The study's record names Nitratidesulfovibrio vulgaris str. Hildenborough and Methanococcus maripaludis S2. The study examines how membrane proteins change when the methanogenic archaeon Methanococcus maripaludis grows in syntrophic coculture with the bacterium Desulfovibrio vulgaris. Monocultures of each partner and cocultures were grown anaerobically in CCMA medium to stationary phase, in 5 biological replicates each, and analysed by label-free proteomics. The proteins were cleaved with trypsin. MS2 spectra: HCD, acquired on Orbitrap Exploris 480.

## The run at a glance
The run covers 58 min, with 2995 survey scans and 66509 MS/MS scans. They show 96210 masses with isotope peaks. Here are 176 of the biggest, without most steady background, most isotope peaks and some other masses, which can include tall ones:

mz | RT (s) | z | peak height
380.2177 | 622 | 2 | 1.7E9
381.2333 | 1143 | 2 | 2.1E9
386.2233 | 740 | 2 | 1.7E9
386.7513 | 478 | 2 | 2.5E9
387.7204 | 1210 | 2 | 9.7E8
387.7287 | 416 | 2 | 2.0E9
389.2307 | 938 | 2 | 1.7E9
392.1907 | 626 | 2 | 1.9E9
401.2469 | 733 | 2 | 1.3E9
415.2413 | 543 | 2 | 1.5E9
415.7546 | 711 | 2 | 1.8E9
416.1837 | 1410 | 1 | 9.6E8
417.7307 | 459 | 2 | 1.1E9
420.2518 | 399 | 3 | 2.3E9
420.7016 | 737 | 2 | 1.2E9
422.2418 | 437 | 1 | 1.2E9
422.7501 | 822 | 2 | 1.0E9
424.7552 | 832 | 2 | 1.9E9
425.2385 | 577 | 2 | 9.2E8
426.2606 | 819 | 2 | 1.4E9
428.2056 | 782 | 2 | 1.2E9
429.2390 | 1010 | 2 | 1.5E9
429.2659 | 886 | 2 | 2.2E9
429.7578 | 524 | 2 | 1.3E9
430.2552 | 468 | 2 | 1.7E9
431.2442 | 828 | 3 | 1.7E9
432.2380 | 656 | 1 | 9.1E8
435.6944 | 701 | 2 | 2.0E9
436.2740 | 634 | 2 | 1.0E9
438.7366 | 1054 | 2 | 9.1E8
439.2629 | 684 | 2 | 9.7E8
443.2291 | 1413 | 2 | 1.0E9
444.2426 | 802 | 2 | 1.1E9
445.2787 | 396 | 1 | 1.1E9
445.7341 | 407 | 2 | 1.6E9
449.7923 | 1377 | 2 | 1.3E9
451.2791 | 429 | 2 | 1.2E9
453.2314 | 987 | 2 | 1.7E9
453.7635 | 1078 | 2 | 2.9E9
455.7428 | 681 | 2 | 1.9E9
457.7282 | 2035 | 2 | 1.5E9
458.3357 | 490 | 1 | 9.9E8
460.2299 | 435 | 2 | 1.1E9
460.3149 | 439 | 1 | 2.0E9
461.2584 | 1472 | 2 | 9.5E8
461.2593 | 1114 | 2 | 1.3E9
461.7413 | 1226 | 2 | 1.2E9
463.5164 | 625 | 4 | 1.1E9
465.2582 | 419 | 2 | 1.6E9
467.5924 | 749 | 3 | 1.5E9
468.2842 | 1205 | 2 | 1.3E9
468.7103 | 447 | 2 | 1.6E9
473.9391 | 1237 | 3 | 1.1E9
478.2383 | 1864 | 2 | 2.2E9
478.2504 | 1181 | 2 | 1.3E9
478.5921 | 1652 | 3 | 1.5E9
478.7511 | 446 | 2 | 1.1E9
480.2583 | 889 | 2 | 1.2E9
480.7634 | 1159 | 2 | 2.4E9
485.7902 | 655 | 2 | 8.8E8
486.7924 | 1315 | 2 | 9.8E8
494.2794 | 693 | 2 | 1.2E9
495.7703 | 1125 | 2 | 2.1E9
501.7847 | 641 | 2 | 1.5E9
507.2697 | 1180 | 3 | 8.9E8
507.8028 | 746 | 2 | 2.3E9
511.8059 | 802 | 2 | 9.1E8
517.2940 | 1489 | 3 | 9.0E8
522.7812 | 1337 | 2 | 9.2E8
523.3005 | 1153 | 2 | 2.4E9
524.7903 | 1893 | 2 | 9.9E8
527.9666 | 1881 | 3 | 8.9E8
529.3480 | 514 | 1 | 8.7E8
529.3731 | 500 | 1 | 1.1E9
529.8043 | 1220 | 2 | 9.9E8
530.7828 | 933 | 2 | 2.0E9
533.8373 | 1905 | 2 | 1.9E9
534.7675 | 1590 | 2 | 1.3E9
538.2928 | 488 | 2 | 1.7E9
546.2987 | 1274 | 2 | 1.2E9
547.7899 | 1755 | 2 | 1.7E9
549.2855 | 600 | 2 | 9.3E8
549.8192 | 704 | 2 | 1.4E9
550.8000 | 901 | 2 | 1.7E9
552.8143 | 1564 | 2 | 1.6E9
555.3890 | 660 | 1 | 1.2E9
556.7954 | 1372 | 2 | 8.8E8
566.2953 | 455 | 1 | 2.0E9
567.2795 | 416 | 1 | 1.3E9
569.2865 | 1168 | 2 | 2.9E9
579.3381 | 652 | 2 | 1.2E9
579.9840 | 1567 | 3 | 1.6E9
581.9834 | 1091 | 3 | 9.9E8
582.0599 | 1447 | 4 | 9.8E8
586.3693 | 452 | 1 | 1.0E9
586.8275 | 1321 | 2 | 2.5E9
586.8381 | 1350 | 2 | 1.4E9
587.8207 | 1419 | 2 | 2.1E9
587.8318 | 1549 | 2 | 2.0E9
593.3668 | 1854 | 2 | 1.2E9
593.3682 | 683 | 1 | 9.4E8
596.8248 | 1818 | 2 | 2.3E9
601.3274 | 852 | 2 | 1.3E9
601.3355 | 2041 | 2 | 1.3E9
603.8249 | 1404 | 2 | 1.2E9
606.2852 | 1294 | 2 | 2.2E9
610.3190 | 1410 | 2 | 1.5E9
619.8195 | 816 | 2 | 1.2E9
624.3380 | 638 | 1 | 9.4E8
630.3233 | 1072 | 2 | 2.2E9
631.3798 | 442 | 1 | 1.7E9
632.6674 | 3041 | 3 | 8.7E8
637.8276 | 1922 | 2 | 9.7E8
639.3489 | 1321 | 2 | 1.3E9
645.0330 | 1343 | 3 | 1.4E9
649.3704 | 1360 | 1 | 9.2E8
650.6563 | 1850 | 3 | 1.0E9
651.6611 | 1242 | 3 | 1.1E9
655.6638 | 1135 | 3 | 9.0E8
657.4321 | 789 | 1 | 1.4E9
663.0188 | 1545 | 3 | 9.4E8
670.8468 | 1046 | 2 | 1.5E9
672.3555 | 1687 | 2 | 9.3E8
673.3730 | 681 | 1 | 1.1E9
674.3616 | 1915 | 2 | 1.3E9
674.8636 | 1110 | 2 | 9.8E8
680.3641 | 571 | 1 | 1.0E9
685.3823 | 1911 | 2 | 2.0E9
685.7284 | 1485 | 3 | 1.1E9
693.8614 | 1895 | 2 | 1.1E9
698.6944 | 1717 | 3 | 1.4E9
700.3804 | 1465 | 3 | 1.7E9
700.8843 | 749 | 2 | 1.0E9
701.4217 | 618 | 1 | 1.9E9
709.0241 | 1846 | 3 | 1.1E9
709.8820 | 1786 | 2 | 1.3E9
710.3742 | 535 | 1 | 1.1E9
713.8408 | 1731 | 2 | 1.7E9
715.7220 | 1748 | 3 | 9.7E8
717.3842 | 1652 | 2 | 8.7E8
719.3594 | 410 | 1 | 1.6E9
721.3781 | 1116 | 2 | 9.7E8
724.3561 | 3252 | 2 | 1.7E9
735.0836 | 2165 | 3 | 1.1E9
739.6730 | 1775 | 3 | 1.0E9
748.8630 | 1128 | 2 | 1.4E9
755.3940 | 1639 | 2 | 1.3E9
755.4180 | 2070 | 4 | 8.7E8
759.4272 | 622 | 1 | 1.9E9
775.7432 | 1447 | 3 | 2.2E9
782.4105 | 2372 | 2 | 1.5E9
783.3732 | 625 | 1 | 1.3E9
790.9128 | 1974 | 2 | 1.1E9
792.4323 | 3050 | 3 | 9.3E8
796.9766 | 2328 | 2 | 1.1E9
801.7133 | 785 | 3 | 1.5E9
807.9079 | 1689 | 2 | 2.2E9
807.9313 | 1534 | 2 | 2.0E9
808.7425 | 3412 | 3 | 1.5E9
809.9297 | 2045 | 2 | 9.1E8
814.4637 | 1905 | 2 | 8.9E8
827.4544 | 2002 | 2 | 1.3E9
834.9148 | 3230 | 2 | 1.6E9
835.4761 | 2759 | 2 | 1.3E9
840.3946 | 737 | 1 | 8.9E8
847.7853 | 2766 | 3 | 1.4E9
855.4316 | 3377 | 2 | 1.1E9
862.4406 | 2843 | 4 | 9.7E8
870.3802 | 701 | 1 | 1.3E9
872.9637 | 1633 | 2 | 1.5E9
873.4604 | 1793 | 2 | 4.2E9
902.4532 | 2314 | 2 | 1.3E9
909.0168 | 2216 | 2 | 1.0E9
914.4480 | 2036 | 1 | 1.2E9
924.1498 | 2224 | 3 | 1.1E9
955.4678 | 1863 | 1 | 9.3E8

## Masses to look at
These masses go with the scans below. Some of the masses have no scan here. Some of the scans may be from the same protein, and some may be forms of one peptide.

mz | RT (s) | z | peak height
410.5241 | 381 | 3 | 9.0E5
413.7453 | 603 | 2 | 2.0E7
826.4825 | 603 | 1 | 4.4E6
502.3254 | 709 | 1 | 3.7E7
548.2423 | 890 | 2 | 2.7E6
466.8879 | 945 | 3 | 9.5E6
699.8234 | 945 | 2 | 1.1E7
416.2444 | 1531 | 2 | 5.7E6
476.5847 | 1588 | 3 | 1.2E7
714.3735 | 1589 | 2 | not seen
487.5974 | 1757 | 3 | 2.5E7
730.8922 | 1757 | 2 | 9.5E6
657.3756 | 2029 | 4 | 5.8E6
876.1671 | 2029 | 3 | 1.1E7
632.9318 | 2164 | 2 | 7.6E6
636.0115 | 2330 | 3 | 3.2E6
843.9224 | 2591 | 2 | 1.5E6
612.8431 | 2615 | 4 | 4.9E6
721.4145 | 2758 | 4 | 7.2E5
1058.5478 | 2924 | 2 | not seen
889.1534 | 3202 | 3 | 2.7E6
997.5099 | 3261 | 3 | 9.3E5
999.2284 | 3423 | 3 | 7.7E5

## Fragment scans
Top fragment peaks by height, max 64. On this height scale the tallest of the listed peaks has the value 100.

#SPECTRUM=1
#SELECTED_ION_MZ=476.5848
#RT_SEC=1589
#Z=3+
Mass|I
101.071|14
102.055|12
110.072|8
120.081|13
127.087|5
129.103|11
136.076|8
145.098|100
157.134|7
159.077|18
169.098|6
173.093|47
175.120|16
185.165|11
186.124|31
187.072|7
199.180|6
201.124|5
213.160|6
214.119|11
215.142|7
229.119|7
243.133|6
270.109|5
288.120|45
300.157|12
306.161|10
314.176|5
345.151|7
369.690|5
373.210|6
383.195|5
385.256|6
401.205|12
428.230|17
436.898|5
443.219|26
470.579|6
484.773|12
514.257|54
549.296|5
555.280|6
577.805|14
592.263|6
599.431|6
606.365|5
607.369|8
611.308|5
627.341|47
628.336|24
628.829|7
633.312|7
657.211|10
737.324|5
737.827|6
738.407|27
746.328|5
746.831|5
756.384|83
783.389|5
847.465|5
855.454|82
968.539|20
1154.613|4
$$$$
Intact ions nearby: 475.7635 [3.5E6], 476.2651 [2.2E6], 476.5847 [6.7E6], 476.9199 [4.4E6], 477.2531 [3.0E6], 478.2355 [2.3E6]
Assigned peaks: 102.055 is imm(E), 110.072 is imm(H), 145.098 is a(2)+, 159.077 is int TG, 173.093 is b(2)+, 175.120 is y(1)+, 185.165 is int IV-CO, 187.072 is int GE, 201.124 is int VE-CO, 213.160 is int IV, 215.142 is int EI-CO, 229.119 is int VE, 243.133 is int EI, 270.109 is int TGE-H2O, 288.120 is int TGE, 300.157 is int GEI, 306.161 is y(2)+, 314.176 is y(5)++, 369.690 is y(6)-H2O++, 401.205 is int TGEI, 428.230 is y(7)++, 443.219 is y(3)+, 470.579 is p-H2O+++, 484.773 is y(8)++, 514.257 is y(4)+, 549.296 is y(9)++, 555.280 is b(6)-H2O+, 577.805 is y(10)++, 627.341 is y(5)+, 756.384 is y(6)+, 783.389 is b(8)-H2O+, 855.454 is y(7)+, 968.539 is y(8)+, 1154.613 is y(10)+
Candidates: {"TATGEIVEIAHMR": "almost certain, 99%"}
Source protein: Octaprenyl-diphosphate synthase (ispB, Q726C0, Nitratidesulfovibrio vulgaris)

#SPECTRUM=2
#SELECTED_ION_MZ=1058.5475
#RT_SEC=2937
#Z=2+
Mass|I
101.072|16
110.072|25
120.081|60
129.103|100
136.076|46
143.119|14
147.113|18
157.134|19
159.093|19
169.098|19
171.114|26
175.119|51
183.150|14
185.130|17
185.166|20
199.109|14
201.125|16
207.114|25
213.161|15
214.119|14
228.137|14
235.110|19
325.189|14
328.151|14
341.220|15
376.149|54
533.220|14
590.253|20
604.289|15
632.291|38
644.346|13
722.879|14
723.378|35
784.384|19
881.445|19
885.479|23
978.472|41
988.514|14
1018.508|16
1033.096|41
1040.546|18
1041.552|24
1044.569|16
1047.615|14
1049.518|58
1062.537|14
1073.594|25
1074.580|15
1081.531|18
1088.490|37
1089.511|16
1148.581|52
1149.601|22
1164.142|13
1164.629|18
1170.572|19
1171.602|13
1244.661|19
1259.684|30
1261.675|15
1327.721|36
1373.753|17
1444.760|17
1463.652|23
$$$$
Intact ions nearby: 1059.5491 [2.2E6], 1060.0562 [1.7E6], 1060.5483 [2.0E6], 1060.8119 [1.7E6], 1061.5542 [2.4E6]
Assigned peaks: 101.072 is imm(Q), 129.103 is y(1)-H2O+, 147.113 is y(1)+, 157.134 is a(2)+, 185.130 is b(2)+, 784.384 is b(8)+, 978.472 is y(10)+, 1049.518 is y(11)+, 1148.581 is y(12)+, 1244.661 is y(13)-NH3+, 1261.675 is y(13)+
Candidates: {"LAEGQGLDAIVAGMGMVAEGVK": "highly likely, 90%"}
Source protein: Glycerol-3-phosphate dehydrogenase [NAD(P)+] (gpsA, P61739, Nitratidesulfovibrio vulgaris)

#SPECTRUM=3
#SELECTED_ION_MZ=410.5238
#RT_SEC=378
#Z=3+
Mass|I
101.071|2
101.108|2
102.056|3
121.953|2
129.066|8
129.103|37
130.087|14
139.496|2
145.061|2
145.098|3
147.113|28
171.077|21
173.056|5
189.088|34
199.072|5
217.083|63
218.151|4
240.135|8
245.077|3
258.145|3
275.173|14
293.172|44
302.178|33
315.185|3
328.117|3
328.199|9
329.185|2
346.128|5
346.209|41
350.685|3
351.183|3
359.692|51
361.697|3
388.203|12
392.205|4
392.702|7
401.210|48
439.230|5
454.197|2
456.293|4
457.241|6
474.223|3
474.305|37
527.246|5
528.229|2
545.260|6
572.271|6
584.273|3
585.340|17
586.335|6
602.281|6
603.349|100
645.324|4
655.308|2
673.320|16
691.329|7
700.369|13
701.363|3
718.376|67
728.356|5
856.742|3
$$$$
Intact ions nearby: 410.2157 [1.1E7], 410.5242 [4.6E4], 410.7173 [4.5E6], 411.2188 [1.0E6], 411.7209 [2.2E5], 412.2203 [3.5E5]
Assigned peaks: no ion series assigned
Candidates: none found

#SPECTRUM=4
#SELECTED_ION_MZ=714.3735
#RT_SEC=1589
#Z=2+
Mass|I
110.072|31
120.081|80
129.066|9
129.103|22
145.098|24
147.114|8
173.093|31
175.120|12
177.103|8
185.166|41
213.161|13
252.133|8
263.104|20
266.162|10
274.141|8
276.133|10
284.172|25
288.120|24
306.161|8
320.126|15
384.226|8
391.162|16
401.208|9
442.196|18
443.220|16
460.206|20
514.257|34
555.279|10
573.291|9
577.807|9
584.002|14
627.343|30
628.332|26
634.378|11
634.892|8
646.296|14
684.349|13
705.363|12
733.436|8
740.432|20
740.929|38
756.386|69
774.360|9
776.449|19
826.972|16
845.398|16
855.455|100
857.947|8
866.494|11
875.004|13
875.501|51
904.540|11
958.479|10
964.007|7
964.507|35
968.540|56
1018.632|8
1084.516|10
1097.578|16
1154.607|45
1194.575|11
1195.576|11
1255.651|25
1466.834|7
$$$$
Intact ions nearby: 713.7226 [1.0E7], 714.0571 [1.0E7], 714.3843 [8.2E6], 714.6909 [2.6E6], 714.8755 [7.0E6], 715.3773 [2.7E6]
The same neutral mass as scan 1, in a different charge state and at about the same time. Recurring here: scan 1's y(3)+, y(4)+, y(5)+, y(6)+, y(7)+, y(8)+, y(10)+ and y(10)++.
Assigned peaks: 110.072 is imm(H), 145.098 is a(2)+, 173.093 is b(2)+, 175.120 is y(1)+, 185.166 is int IV-CO, 213.161 is int IV, 274.141 is b(3)+, 288.120 is int TGE, 306.161 is y(2)+, 401.208 is int TGEI, 442.196 is b(5)-H2O+, 443.220 is y(3)+, 460.206 is b(5)+, 514.257 is y(4)+, 555.279 is b(6)-H2O+, 573.291 is b(6)+, 577.807 is y(10)++, 627.343 is y(5)+, 628.332 is y(11)++, 705.363 is p-H2O++, 756.386 is y(6)+, 855.455 is y(7)+, 968.540 is y(8)+, 1097.578 is y(9)+, 1154.607 is y(10)+, 1255.651 is y(11)+
Candidates: {"TATGEIVEIAHMR": "almost certain, 99%"}
Source protein: Octaprenyl-diphosphate synthase (ispB, Q726C0, Nitratidesulfovibrio vulgaris)

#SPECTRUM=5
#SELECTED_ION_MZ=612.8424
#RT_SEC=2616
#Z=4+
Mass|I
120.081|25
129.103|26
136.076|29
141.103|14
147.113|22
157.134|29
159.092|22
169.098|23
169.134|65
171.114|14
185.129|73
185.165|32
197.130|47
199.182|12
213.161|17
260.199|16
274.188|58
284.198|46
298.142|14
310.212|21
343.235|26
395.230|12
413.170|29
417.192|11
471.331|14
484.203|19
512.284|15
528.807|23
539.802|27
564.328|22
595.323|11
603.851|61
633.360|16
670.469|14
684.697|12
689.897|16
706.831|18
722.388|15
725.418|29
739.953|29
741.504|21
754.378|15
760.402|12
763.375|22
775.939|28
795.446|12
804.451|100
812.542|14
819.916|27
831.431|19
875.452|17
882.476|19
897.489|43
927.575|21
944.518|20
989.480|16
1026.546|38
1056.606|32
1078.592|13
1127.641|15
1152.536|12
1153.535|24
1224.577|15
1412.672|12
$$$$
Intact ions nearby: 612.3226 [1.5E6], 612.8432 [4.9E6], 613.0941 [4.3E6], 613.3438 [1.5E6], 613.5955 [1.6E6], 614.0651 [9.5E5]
Assigned peaks: 157.134 is a(2)+, 159.092 is imm(W), 185.129 is b(2)+, 274.188 is y(2)+, 284.198 is b(3)+, 633.360 is y(12)++, 684.697 is y(21)+++, 689.897 is y(13)++, 722.388 is y(22)+++, 725.418 is y(14)++, 760.402 is y(7)+, 775.939 is y(15)++, 795.446 is y(16)-H2O++, 804.451 is y(16)++, 831.431 is y(8)+, 897.489 is y(17)++, 944.518 is y(9)+, 1026.546 is y(21)++
Candidates: {"IAVLGGGSWGTALAHLLAGKGEDVR": "almost certain, 99%"}
Source protein: Glycerol-3-phosphate dehydrogenase [NAD(P)+] (gpsA, P61739, Nitratidesulfovibrio vulgaris)

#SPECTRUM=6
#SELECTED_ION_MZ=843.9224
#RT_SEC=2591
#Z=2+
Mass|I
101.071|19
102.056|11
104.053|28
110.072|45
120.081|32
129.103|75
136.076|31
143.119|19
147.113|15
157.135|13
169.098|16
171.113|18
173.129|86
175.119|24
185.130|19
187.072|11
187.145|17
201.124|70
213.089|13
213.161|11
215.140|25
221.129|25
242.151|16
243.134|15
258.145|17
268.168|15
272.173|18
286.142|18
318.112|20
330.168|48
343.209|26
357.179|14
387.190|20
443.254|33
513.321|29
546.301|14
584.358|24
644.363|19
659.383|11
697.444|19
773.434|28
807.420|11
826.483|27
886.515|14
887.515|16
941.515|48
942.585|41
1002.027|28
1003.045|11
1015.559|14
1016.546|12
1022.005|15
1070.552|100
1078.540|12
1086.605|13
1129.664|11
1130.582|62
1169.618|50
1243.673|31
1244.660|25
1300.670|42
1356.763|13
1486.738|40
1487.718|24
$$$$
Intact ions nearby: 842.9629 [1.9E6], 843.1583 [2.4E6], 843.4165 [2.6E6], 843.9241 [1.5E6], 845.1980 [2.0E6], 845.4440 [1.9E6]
Assigned peaks: 102.056 is imm(E), 104.053 is imm(M), 173.129 is a(2)+, 175.119 is y(1)+, 201.124 is b(2)+, 242.151 is int LAG, 258.145 is b(3)+, 272.173 is y(2)+, 286.142 is int VGE, 318.112 is int GEM, 343.209 is y(3)+, 387.190 is b(4)+, 513.321 is y(5)+, 584.358 is y(6)+, 697.444 is y(7)+, 826.483 is y(8)+, 941.515 is y(9)+, 1070.552 is y(10)+, 1169.618 is y(11)+, 1300.670 is y(12)+, 1486.738 is y(14)+
Candidates: {"TVGEMVEDELAGLAPR": "highly likely, 90%"}
Source protein: Glycerol-3-phosphate dehydrogenase [NAD(P)+] (gpsA, P61739, Nitratidesulfovibrio vulgaris)

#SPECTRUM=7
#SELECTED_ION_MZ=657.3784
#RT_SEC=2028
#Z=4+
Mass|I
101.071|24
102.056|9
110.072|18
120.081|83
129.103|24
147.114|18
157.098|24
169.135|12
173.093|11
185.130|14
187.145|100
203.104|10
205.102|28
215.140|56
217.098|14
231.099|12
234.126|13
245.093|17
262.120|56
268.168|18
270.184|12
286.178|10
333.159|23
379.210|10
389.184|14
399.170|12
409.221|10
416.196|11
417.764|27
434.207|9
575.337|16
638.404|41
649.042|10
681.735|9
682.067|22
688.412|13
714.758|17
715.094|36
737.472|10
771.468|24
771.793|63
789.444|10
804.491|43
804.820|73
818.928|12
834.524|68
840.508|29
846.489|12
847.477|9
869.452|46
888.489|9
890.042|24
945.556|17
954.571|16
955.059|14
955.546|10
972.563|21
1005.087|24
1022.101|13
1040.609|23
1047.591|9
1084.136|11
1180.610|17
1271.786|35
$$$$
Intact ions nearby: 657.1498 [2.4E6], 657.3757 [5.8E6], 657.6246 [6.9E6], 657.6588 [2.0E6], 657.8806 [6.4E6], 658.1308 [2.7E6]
Assigned peaks: 101.071 is imm(Q), 102.056 is imm(E), 110.072 is imm(H), 120.081 is imm(F), 129.103 is y(1)-H2O+, 147.114 is y(1)+, 234.126 is a(2)+, 245.093 is b(2)-NH3+, 262.120 is b(2)+, 268.168 is int PVA, 286.178 is int ATL, 333.159 is b(3)+, 379.210 is int VAAH, 409.221 is int GTLH, 416.196 is b(4)-H2O+, 417.764 is y(8)++, 434.207 is b(4)+, 575.337 is int PVAAHV, 638.404 is y(6)+, 737.472 is y(7)+, 834.524 is y(8)+, 840.508 is y(16)++, 890.042 is y(17)++, 945.556 is y(9)-NH3+, 954.571 is y(18)++, 1005.087 is y(19)++, 1040.609 is y(20)++, 1271.786 is y(12)+
Candidates: {"FNATLATEVGTLHPLVQPVAAHVLK": "almost certain, 99%"}
Source protein: Octaprenyl-diphosphate synthase (ispB, Q726C0, Nitratidesulfovibrio vulgaris)

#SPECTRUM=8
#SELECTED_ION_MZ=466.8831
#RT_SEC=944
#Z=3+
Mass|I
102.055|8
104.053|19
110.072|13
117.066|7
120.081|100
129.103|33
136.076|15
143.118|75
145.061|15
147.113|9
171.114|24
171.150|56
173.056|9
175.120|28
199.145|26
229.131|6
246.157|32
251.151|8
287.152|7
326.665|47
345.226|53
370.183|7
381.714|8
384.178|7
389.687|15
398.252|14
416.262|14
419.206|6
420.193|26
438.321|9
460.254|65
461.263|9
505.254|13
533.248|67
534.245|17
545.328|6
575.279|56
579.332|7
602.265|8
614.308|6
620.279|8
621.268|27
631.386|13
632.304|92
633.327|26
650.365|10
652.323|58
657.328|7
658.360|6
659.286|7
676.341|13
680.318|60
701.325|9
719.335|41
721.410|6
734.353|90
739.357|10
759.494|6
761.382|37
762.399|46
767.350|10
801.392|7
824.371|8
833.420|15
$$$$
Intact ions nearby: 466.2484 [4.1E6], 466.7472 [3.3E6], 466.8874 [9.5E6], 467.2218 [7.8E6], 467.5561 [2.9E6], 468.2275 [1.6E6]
Assigned peaks: 117.066 is int SG-CO, 120.081 is imm(F), 143.118 is int VA-CO, 145.061 is int SG, 171.114 is int VA, 173.056 is int DG, 175.120 is y(1)+, 229.131 is y(2)-NH3+, 246.157 is y(2)+, 287.152 is b(2)-NH3+, 345.226 is y(3)+, 384.178 is b(7)++, 419.206 is b(3)+, 460.254 is y(4)+, 505.254 is a(5)+, 533.248 is b(5)+, 575.279 is y(5)+, 632.304 is y(6)+, 652.323 is a(6)+, 680.318 is b(6)+, 701.325 is y(7)-H2O+, 719.335 is y(7)+, 739.357 is a(7)+, 767.350 is b(7)+, 824.371 is b(8)+
Candidates: {"FRDGGFSGDDVAR": "highly likely, 90%"}
Source protein: Octaprenyl-diphosphate synthase (ispB, Q726C0, Nitratidesulfovibrio vulgaris)

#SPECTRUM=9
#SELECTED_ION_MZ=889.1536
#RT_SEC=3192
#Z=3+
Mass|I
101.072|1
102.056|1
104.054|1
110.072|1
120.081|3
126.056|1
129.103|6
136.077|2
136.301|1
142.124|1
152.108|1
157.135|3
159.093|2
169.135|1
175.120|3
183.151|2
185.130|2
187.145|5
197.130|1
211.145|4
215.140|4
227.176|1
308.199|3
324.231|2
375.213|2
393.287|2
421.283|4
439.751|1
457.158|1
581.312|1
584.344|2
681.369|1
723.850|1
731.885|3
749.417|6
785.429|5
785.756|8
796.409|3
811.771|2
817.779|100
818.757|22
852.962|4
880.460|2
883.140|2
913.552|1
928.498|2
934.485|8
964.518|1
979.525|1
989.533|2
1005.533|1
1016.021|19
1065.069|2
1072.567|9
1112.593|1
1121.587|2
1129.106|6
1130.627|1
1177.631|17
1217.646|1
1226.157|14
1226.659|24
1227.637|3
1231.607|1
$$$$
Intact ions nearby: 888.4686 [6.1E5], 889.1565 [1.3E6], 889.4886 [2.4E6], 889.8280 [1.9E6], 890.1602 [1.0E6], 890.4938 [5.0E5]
Assigned peaks: 102.056 is imm(E), 120.081 is imm(F), 136.077 is imm(Y), 175.120 is y(1)+, 187.145 is a(2)+, 197.130 is b(2)-H2O+, 215.140 is b(2)+, 308.199 is int PPL, 324.231 is int PLI, 421.283 is int PPLI, 439.751 is y(7)++, 581.312 is y(10)++, 584.344 is int PPLIY, 681.369 is y(12)++, 731.885 is y(13)++, 796.409 is y(14)++, 817.779 is y(21)+++, 852.962 is y(15)++, 883.140 is p-H2O+++, 934.485 is y(16)++, 989.533 is y(8)-H2O+, 1016.021 is y(17)++, 1072.567 is b(19)++, 1129.106 is y(19)++, 1177.631 is y(20)++, 1217.646 is y(21)-NH3++, 1226.157 is y(21)++, 1226.659 is y(21)++ 13C, 1231.607 is y(11)-NH3+
Candidates: {"LTPPLIYYLETLSGPEREAFISR": "almost certain, 99%"}
Source protein: Octaprenyl-diphosphate synthase (ispB, Q726C0, Nitratidesulfovibrio vulgaris)

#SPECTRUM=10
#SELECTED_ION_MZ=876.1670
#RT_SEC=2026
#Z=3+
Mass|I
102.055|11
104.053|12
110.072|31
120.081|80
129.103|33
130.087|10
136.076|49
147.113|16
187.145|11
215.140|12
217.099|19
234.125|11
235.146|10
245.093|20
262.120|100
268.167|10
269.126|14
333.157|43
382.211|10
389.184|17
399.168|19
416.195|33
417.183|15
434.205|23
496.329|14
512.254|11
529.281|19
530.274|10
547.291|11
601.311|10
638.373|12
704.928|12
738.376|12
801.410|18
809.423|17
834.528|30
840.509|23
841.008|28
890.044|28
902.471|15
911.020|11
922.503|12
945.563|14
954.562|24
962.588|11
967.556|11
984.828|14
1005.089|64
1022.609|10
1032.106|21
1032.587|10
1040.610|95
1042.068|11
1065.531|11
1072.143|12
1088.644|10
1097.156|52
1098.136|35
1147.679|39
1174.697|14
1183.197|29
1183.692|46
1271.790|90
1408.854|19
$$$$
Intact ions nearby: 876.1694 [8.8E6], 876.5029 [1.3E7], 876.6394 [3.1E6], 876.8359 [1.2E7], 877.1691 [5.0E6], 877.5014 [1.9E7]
The same neutral mass as scan 7, in a different charge state and at about the same time. Recurring here: that scan's y(1)+, y(8)+, y(12)+, y(16)++, y(17)++, y(18)++, y(19)++ and y(20)++.
Assigned peaks: 102.055 is imm(E), 110.072 is imm(H), 120.081 is imm(F), 129.103 is y(1)-H2O+, 130.087 is y(1)-NH3+, 147.113 is y(1)+, 187.145 is int TL-CO, 215.140 is int TL, 234.125 is a(2)+, 245.093 is b(2)-NH3+, 262.120 is b(2)+, 268.167 is int PVA, 333.157 is b(3)+, 416.195 is b(4)-H2O+, 417.183 is b(4)-NH3+, 434.205 is b(4)+, 496.329 is y(4)+, 529.281 is b(5)-H2O+, 530.274 is b(5)-NH3+, 547.291 is b(5)+, 601.311 is b(6)-NH3+, 704.928 is y(13)++, 834.528 is y(8)+, 840.509 is y(16)++, 841.008 is y(16)++ 13C, 890.044 is y(17)++, 945.563 is y(9)-NH3+, 954.562 is y(18)++, 962.588 is y(9)+, 1005.089 is y(19)++, 1032.106 is y(20)-NH3++, 1040.610 is y(20)++, 1088.644 is y(21)-NH3++, 1097.156 is y(21)++, 1147.679 is y(22)++, 1174.697 is y(23)-NH3++, 1183.197 is y(23)++, 1183.692 is y(23)++ 13C, 1271.790 is y(12)+, 1408.854 is y(13)+
Candidates: {"FNATLATEVGTLHPLVQPVAAHVLK": "almost certain, 99%"}
Source protein: Octaprenyl-diphosphate synthase (ispB, Q726C0, Nitratidesulfovibrio vulgaris)

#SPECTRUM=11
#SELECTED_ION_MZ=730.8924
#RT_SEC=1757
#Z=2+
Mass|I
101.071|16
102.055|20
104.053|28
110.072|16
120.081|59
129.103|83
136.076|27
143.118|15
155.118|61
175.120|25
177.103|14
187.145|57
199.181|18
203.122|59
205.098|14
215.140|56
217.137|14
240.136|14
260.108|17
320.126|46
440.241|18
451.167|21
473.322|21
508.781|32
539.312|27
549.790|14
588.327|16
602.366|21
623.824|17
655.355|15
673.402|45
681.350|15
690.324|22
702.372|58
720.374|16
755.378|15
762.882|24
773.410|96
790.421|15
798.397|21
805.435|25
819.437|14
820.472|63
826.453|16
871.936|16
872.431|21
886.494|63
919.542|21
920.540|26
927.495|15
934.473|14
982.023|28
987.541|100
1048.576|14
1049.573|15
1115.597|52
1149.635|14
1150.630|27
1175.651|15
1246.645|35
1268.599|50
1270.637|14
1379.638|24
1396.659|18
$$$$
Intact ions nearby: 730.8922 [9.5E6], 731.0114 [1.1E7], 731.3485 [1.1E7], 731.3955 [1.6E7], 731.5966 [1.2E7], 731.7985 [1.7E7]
Assigned peaks: 101.071 is imm(Q), 104.053 is imm(M), 110.072 is imm(H), 136.076 is imm(Y), 175.120 is y(1)+, 187.145 is a(2)+, 215.140 is b(2)+, 440.241 is y(3)+, 539.312 is y(4)+, 549.790 is y(9)-NH3++, 623.824 is y(10)++, 702.372 is y(5)+, 773.410 is y(6)+, 886.494 is y(7)+, 987.541 is y(8)+, 1115.597 is y(9)+, 1246.645 is y(10)+
Candidates: {"TLMQTLAYVQHR": "almost certain, 99%"}
Source protein: Octaprenyl-diphosphate synthase (ispB, Q726C0, Nitratidesulfovibrio vulgaris)
Another precursor seems to contribute: ILKEQGEGALTEVFAEGIRK, 3+, precursor 730.08. Ions: 473.322 is y(4)+, 602.366 is y(5)+, 673.402 is y(6)+, 820.472 is y(7)+, 919.542 is y(8)+, 1149.635 is y(10)+

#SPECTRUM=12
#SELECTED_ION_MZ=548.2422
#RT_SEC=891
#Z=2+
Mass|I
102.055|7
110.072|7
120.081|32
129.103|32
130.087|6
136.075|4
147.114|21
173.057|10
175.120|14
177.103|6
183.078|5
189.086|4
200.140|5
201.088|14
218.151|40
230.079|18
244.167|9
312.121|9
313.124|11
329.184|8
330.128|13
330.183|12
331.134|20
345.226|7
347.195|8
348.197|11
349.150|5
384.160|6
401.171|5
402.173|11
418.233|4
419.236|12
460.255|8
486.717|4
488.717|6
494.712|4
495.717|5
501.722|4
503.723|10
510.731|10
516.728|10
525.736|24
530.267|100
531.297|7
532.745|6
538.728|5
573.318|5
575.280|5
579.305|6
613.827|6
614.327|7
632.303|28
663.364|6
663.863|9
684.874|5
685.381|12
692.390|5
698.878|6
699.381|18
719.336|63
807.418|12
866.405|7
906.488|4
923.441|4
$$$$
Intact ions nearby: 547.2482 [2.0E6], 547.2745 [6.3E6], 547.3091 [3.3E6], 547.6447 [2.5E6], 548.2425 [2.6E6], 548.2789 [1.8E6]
Compared with scan 8, this peptide measures about 303.16 Da lighter. Recurring here: scan 8's y(1)+, y(3)+, y(4)+, y(5)+, y(6)+ and y(7)+.
Assigned peaks: 120.081 is imm(F), 173.057 is b(2)+, 175.120 is y(1)+, 230.079 is b(3)+, 345.226 is y(3)+, 349.150 is int GGFS, 401.171 is int DDVA, 460.255 is y(4)+, 575.280 is y(5)+, 632.303 is y(6)+, 719.336 is y(7)+, 866.405 is y(8)+
Candidates: {"DGGFSGDDVAR": "almost certain, 99%"}
Source protein: Octaprenyl-diphosphate synthase (ispB, Q726C0, Nitratidesulfovibrio vulgaris)

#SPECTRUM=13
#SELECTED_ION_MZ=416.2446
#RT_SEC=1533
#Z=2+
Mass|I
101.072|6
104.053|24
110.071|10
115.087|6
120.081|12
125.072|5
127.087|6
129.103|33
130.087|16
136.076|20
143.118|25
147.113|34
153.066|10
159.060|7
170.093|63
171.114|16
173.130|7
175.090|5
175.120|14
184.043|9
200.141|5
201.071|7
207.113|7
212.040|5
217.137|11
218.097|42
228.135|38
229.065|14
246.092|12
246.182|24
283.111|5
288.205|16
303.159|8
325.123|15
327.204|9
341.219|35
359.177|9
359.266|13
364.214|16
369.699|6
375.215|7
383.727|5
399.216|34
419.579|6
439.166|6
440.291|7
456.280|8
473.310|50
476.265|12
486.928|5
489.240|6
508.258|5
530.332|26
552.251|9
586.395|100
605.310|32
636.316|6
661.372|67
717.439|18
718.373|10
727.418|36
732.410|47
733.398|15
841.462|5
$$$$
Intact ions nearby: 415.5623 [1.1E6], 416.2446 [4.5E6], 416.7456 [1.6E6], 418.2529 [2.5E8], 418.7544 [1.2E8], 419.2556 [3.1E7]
Assigned peaks: 104.053 is imm(M), 129.103 is y(1)-H2O+, 130.087 is y(1)-NH3+, 147.113 is y(1)+, 218.097 is a(2)+, 229.065 is b(2)-NH3+, 246.092 is b(2)+, 246.182 is y(2)+, 327.204 is int NLV, 341.219 is int LNL, 359.177 is b(3)+, 359.266 is y(3)+, 440.291 is int LNLV, 456.280 is y(4)-NH3+, 473.310 is y(4)+, 586.395 is y(5)+, 717.439 is y(6)+
Candidates: {"NMLNLVK": "almost certain, 99%"}
Source protein: Probable tRNA pseudouridine synthase B (truB, Q6LWM3, Methanococcus maripaludis)

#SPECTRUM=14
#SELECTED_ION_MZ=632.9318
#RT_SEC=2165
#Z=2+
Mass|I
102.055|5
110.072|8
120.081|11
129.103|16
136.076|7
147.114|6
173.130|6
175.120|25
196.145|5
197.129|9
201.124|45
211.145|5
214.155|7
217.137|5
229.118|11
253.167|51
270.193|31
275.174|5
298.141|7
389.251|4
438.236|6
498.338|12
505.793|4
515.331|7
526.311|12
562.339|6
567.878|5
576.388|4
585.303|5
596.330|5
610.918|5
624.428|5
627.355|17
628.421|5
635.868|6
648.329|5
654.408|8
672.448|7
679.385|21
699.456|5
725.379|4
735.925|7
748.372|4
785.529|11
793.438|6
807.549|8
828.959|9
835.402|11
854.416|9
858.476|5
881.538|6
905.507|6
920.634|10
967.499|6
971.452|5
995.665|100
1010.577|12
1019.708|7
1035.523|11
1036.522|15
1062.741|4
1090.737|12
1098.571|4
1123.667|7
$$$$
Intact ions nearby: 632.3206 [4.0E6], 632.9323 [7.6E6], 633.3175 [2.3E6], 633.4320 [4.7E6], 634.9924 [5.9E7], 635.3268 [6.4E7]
Assigned peaks: 175.120 is y(1)+, 211.145 is int PL, 253.167 is b(2)-NH3+, 270.193 is b(2)+, 498.338 is y(9)++, 567.878 is y(10)-NH3++, 576.388 is y(10)++, 672.448 is y(6)+, 785.529 is y(7)+, 807.549 is b(7)+, 920.634 is b(8)+, 995.665 is y(9)+, 1019.708 is b(9)+, 1062.741 is a(10)+, 1090.737 is b(10)+
Candidates: {"LRPLLTLLVAR": "almost certain, 99%"}
Source protein: Octaprenyl-diphosphate synthase (ispB, Q726C0, Nitratidesulfovibrio vulgaris)
Another precursor seems to contribute: DISLSYFYGAK, 2+, precursor 632.32. Ions: 147.114 is y(1)+, 229.118 is b(2)+, 275.174 is y(3)+, 438.236 is y(4)+, 585.303 is y(5)+, 748.372 is y(6)+, 835.402 is y(7)+, 1035.523 is y(9)+

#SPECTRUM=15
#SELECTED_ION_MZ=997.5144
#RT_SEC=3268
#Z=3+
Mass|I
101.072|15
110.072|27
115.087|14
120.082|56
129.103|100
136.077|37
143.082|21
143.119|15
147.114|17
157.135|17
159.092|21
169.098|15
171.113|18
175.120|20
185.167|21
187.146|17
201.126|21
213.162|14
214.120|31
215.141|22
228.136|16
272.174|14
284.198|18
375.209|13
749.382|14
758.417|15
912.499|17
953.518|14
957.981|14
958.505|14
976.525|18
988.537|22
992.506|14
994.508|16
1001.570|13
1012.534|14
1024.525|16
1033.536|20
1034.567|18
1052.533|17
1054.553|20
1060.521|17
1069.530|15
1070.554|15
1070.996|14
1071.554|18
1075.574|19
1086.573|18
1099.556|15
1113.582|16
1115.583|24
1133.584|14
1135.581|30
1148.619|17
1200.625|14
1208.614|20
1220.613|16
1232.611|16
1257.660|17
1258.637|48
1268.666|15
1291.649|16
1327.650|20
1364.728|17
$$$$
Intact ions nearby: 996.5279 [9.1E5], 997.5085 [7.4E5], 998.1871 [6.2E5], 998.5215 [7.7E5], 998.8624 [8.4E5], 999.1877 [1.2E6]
Assigned peaks: no ion series assigned
Candidates: no confident match

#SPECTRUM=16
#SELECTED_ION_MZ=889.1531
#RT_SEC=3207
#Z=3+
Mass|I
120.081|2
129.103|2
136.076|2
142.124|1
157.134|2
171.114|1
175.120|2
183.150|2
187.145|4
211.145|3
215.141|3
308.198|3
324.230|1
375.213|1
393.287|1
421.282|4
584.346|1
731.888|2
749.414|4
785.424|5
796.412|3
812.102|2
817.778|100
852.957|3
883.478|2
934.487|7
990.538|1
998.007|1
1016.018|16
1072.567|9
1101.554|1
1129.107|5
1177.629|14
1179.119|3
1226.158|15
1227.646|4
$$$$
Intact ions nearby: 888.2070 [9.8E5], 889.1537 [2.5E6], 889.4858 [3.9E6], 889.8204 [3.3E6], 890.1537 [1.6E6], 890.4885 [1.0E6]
Same precursor as scan 9 and at about the same time. Recurring here: that scan's y(14)++, y(15)++, y(16)++, y(17)++, y(19)++, y(20)++, y(21)++ and y(21)+++.
Assigned peaks: 120.081 is imm(F), 136.076 is imm(Y), 175.120 is y(1)+, 187.145 is a(2)+, 215.141 is b(2)+, 308.198 is int PPL, 324.230 is int PLI, 421.282 is int PPLI, 584.346 is int PPLIY, 731.888 is y(13)++, 785.424 is y(20)+++, 796.412 is y(14)++, 817.778 is y(21)+++, 852.957 is y(15)++, 883.478 is p-NH3+++, 934.487 is y(16)++, 1016.018 is y(17)++, 1072.567 is b(19)++, 1129.107 is y(19)++, 1177.629 is y(20)++, 1226.158 is y(21)++
Candidates: {"LTPPLIYYLETLSGPEREAFISR": "highly likely, 90%"}
Source protein: Octaprenyl-diphosphate synthase (ispB, Q726C0, Nitratidesulfovibrio vulgaris)

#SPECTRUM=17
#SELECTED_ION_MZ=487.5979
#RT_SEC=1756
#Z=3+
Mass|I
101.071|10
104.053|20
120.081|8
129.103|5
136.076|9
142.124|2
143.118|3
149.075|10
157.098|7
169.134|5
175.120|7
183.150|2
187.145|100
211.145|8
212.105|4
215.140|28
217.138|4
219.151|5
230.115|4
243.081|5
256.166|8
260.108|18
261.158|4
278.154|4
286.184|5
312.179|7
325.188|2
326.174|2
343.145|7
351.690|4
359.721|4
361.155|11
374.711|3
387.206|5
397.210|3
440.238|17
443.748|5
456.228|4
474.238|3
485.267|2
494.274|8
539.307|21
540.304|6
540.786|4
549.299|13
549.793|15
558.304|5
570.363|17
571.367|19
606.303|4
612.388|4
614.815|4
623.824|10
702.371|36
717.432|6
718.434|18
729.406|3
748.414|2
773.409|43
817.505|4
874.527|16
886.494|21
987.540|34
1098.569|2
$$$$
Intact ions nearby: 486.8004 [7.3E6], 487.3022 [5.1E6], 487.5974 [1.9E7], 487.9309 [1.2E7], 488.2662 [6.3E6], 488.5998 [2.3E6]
Same neutral mass as scan 11, in a different charge state and at about the same time. The peaks in common include that scan's y(1)+, y(3)+, y(4)+, y(5)+, y(6)+, y(7)+, y(8)+ and y(10)++.
Assigned peaks: 101.071 is imm(Q), 104.053 is imm(M), 136.076 is imm(Y), 175.120 is y(1)+, 187.145 is a(2)+, 212.105 is int QT-H2O, 215.140 is b(2)+, 230.115 is int QT, 260.108 is int MQ, 312.179 is y(2)+, 343.145 is int MQT-H2O, 351.690 is y(5)++, 361.155 is int MQT, 387.206 is y(6)++, 440.238 is y(3)+, 443.748 is y(7)++, 456.228 is b(4)-H2O+, 474.238 is b(4)+, 485.267 is y(8)-H2O++, 494.274 is y(8)++, 539.307 is y(4)+, 549.299 is y(9)-H2O++, 549.793 is y(9)-NH3++, 558.304 is y(9)++, 614.815 is y(10)-H2O++, 623.824 is y(10)++, 702.371 is y(5)+, 773.409 is y(6)+, 886.494 is y(7)+, 987.540 is y(8)+, 1098.569 is y(9)-NH3+
Candidates: {"TLMQTLAYVQHR": "almost certain, 99%"}
Source protein: Octaprenyl-diphosphate synthase (ispB, Q726C0, Nitratidesulfovibrio vulgaris)

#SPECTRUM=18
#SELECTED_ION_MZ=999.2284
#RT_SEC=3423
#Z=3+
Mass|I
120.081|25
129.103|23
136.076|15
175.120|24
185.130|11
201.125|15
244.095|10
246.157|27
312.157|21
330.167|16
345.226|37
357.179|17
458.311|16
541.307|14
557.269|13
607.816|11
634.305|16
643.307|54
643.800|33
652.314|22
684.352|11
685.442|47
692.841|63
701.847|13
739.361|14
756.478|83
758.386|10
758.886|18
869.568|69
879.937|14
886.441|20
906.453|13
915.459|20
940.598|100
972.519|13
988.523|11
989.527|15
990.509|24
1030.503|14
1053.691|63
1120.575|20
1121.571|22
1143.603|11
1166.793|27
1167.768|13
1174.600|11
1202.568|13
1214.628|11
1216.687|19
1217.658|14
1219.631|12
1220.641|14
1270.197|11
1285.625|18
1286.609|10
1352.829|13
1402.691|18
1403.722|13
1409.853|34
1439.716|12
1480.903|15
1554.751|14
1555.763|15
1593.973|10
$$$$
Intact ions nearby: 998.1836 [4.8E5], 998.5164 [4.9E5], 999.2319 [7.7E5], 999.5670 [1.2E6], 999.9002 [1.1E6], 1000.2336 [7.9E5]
Assigned peaks: 120.081 is imm(F), 175.120 is y(1)+, 185.130 is int LA, 201.125 is int TV, 244.095 is int AGD, 246.157 is y(2)+, 345.226 is y(3)+, 357.179 is int LAGD, 458.311 is y(4)+, 557.269 is b(12)-H2O++, 643.307 is b(14)-H2O++, 652.314 is b(14)++, 685.442 is y(6)+, 692.841 is b(15)-H2O++, 701.847 is b(15)++, 739.361 is b(8)+, 756.478 is y(7)+, 758.386 is b(16)++, 758.886 is b(16)++ 13C, 869.568 is y(8)+, 879.937 is b(19)++, 886.441 is b(9)+, 906.453 is b(20)-H2O++, 915.459 is b(20)++, 940.598 is y(9)+, 1030.503 is b(11)+, 1053.691 is y(10)+, 1202.568 is b(13)+, 1285.625 is b(14)-H2O+, 1352.829 is y(13)+, 1402.691 is b(15)+, 1409.853 is y(14)+, 1480.903 is y(15)+, 1593.973 is y(16)+
Candidates: {"GMAAAHTVFGSTATVLAGDALLALANLIVAR": "almost certain, 99%"}
Source protein: Octaprenyl-diphosphate synthase (ispB, Q726C0, Nitratidesulfovibrio vulgaris)

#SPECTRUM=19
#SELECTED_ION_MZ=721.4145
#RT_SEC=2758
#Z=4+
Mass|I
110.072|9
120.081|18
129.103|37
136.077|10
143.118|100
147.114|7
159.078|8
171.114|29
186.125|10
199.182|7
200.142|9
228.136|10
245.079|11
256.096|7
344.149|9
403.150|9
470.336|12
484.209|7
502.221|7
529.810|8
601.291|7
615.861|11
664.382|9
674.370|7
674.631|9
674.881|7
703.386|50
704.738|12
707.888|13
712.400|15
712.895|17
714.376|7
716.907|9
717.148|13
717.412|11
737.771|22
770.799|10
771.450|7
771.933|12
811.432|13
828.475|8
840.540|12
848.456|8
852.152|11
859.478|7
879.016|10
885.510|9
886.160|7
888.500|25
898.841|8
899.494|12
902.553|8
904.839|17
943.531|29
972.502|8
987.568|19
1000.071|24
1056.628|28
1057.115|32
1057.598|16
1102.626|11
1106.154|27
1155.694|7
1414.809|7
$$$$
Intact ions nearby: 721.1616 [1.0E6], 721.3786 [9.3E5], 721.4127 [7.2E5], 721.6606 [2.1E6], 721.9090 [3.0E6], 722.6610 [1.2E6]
Assigned peaks: 129.103 is y(1)-H2O+, 143.118 is a(2)+, 147.114 is y(1)+, 159.078 is int GT, 171.114 is b(2)+, 186.125 is int KG, 200.142 is a(3)+, 228.136 is b(3)+, 245.079 is int DE, 344.149 is int DEV, 403.150 is int GTDE, 529.810 is y(10)++, 703.386 is y(6)+, 704.738 is y(20)+++, 707.888 is y(14)++, 716.907 is p-H2O++++, 717.148 is p-NH3++++, 737.771 is y(21)+++, 770.799 is y(22)+++, 771.933 is y(15)++, 828.475 is y(16)++, 852.152 is y(24)+++, 879.016 is y(17)++, 888.500 is y(8)+, 904.839 is y(26)+++, 943.531 is y(18)++, 987.568 is y(9)+, 1000.071 is y(19)++, 1056.628 is y(20)++, 1106.154 is y(21)++, 1155.694 is y(22)++, 1414.809 is y(14)+
Candidates: {"GLGTDEVVLIETLKGEAVAVGKPLMNTK": "about even, 45%", "GIGTDEVVLIETLKGEAVAVGKPLMNTK": "about even, 45%"}
The I/L forms fit the peaks equally well.
Source protein: Probable tRNA pseudouridine synthase B (truB, Q6LWM3, Methanococcus maripaludis)

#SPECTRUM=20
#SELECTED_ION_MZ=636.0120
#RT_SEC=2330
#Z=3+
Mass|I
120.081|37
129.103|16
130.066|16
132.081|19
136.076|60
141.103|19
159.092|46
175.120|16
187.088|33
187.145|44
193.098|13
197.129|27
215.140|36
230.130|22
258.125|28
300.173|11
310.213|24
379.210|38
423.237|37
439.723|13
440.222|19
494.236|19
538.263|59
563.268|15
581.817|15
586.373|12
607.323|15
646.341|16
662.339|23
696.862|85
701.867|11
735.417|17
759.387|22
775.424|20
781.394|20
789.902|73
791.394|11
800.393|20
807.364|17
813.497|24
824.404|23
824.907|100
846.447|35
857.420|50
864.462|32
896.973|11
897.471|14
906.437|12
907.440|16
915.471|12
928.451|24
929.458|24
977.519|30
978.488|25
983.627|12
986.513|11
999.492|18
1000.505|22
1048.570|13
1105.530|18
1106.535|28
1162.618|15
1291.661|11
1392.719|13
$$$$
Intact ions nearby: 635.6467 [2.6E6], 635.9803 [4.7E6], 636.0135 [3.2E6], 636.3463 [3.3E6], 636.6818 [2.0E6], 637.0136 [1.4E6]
Assigned peaks: no ion series assigned
Candidates: no peptide assigned
A peptide near this m/z would explain some peaks: AWMDRFVAAGYVDTFR, 3+, precursor 635.65. Ions: 175.120 is y(1)+, 258.125 is b(2)+, 423.237 is y(3)+, 538.263 is y(4)+, 800.393 is y(6)+, 807.364 is b(6)+, 857.420 is y(7)+, 928.451 is y(8)+, 999.492 is y(9)+, 1105.530 is b(10)+

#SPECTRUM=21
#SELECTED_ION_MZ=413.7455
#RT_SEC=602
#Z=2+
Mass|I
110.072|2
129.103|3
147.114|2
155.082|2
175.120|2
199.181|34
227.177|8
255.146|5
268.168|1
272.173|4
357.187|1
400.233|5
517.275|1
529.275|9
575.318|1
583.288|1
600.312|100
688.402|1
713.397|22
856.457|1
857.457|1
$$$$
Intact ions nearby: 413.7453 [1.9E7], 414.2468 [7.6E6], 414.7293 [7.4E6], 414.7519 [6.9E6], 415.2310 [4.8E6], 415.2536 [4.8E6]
Assigned peaks: 175.120 is y(1)+, 199.181 is a(2)+, 227.177 is b(2)+, 255.146 is y(2)-NH3+, 272.173 is y(2)+, 400.233 is y(3)+, 529.275 is y(4)+, 583.288 is y(5)-NH3+, 600.312 is y(5)+, 713.397 is y(6)+
Candidates: {"IIAEQPR": "almost certain, 99%"}
Source protein: Octaprenyl-diphosphate synthase (ispB, Q726C0, Nitratidesulfovibrio vulgaris)

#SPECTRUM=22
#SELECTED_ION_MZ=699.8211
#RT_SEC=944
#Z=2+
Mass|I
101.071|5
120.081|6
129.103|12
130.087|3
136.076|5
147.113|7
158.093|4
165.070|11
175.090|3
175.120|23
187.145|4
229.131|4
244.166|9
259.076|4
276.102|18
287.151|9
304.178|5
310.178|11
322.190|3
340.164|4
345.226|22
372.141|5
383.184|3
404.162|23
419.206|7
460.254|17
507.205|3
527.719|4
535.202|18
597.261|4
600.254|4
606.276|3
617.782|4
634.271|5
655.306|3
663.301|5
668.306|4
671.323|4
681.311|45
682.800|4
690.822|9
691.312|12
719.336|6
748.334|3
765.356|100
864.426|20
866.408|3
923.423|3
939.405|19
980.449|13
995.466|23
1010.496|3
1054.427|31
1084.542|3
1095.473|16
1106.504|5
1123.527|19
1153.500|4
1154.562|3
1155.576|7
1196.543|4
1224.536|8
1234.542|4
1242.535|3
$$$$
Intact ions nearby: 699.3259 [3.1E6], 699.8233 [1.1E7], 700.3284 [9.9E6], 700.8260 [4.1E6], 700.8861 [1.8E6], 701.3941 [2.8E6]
The same neutral mass as scan 8, in a different charge state and at about the same time. The peaks in common include scan 8's b(3)+, y(1)+, y(3)+, y(4)+ and y(7)+.
Assigned peaks: 120.081 is imm(F), 158.093 is y(1)-NH3+, 175.120 is y(1)+, 229.131 is y(2)-NH3+, 287.151 is b(2)-NH3+, 304.178 is b(2)+, 345.226 is y(3)+, 419.206 is b(3)+, 460.254 is y(4)+, 527.719 is b(10)++, 617.782 is y(12)-NH3++, 663.301 is b(6)-NH3+, 690.822 is p-H2O++, 691.312 is p-NH3++, 719.336 is y(7)+, 866.408 is y(8)+, 923.423 is y(9)+, 939.405 is b(9)+, 980.449 is y(10)+, 1054.427 is b(10)+, 1095.473 is y(11)+, 1153.500 is b(11)+, 1196.543 is a(12)+, 1224.536 is b(12)+, 1234.542 is y(12)-NH3+
Candidates: {"FRDGGFSGDDVAR": "highly likely, 90%"}
Source protein: Octaprenyl-diphosphate synthase (ispB, Q726C0, Nitratidesulfovibrio vulgaris)

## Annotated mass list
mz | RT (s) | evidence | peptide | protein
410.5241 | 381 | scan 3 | unassigned | -
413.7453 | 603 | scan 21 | IIAEQPR | ispB
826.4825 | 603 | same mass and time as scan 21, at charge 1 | IIAEQPR | ispB
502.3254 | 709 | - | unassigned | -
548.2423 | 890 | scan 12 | DGGFSGDDVAR | ispB
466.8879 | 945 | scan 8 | FRDGGFSGDDVAR | ispB
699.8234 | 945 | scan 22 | FRDGGFSGDDVAR | ispB
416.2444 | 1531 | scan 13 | NMLNLVK | truB
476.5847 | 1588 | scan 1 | TATGEIVEIAHMR | ispB
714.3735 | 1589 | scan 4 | TATGEIVEIAHMR | ispB
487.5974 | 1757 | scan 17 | TLMQTLAYVQHR | ispB
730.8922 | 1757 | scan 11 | TLMQTLAYVQHR | ispB
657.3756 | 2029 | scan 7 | FNATLATEVGTLHPLVQPVAAHVLK | ispB
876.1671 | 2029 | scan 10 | FNATLATEVGTLHPLVQPVAAHVLK | ispB
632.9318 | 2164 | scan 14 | LRPLLTLLVAR | ispB
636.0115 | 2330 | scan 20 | unassigned | -
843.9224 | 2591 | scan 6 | TVGEMVEDELAGLAPR | gpsA
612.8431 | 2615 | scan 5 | IAVLGGGSWGTALAHLLAGKGEDVR | gpsA
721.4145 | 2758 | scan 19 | GLGTDEVVLIETLKGEAVAVGKPLMNTK (I or L uncertain) | truB
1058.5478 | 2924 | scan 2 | LAEGQGLDAIVAGMGMVAEGVK | gpsA
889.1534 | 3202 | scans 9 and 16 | LTPPLIYYLETLSGPEREAFISR | ispB
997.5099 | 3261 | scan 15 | unassigned | -
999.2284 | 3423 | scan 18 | GMAAAHTVFGSTATVLAGDALLALANLIVAR | ispB

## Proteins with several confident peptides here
- Scans 1, 4, 7, 8, 9, 10, 11, 12, 14, 16, 17, 18, 21 and 22: 9 peptides of Octaprenyl-diphosphate synthase (ispB, Q726C0, Nitratidesulfovibrio vulgaris). These scans cover residues 8-39, 45-55, 93-123, 140-152, 233-268 and 308-319 of its 321 residues.
- Scans 2, 5 and 6: 3 peptides of Glycerol-3-phosphate dehydrogenase [NAD(P)+] (gpsA, P61739, Nitratidesulfovibrio vulgaris). These scans cover residues 3-27, 114-129 and 262-283 of its 330 residues.
- Scans 13 and 19: 2 peptides of Probable tRNA pseudouridine synthase B (truB, Q6LWM3, Methanococcus maripaludis). These scans cover residues 52-58 and 263-290 of its 333 residues.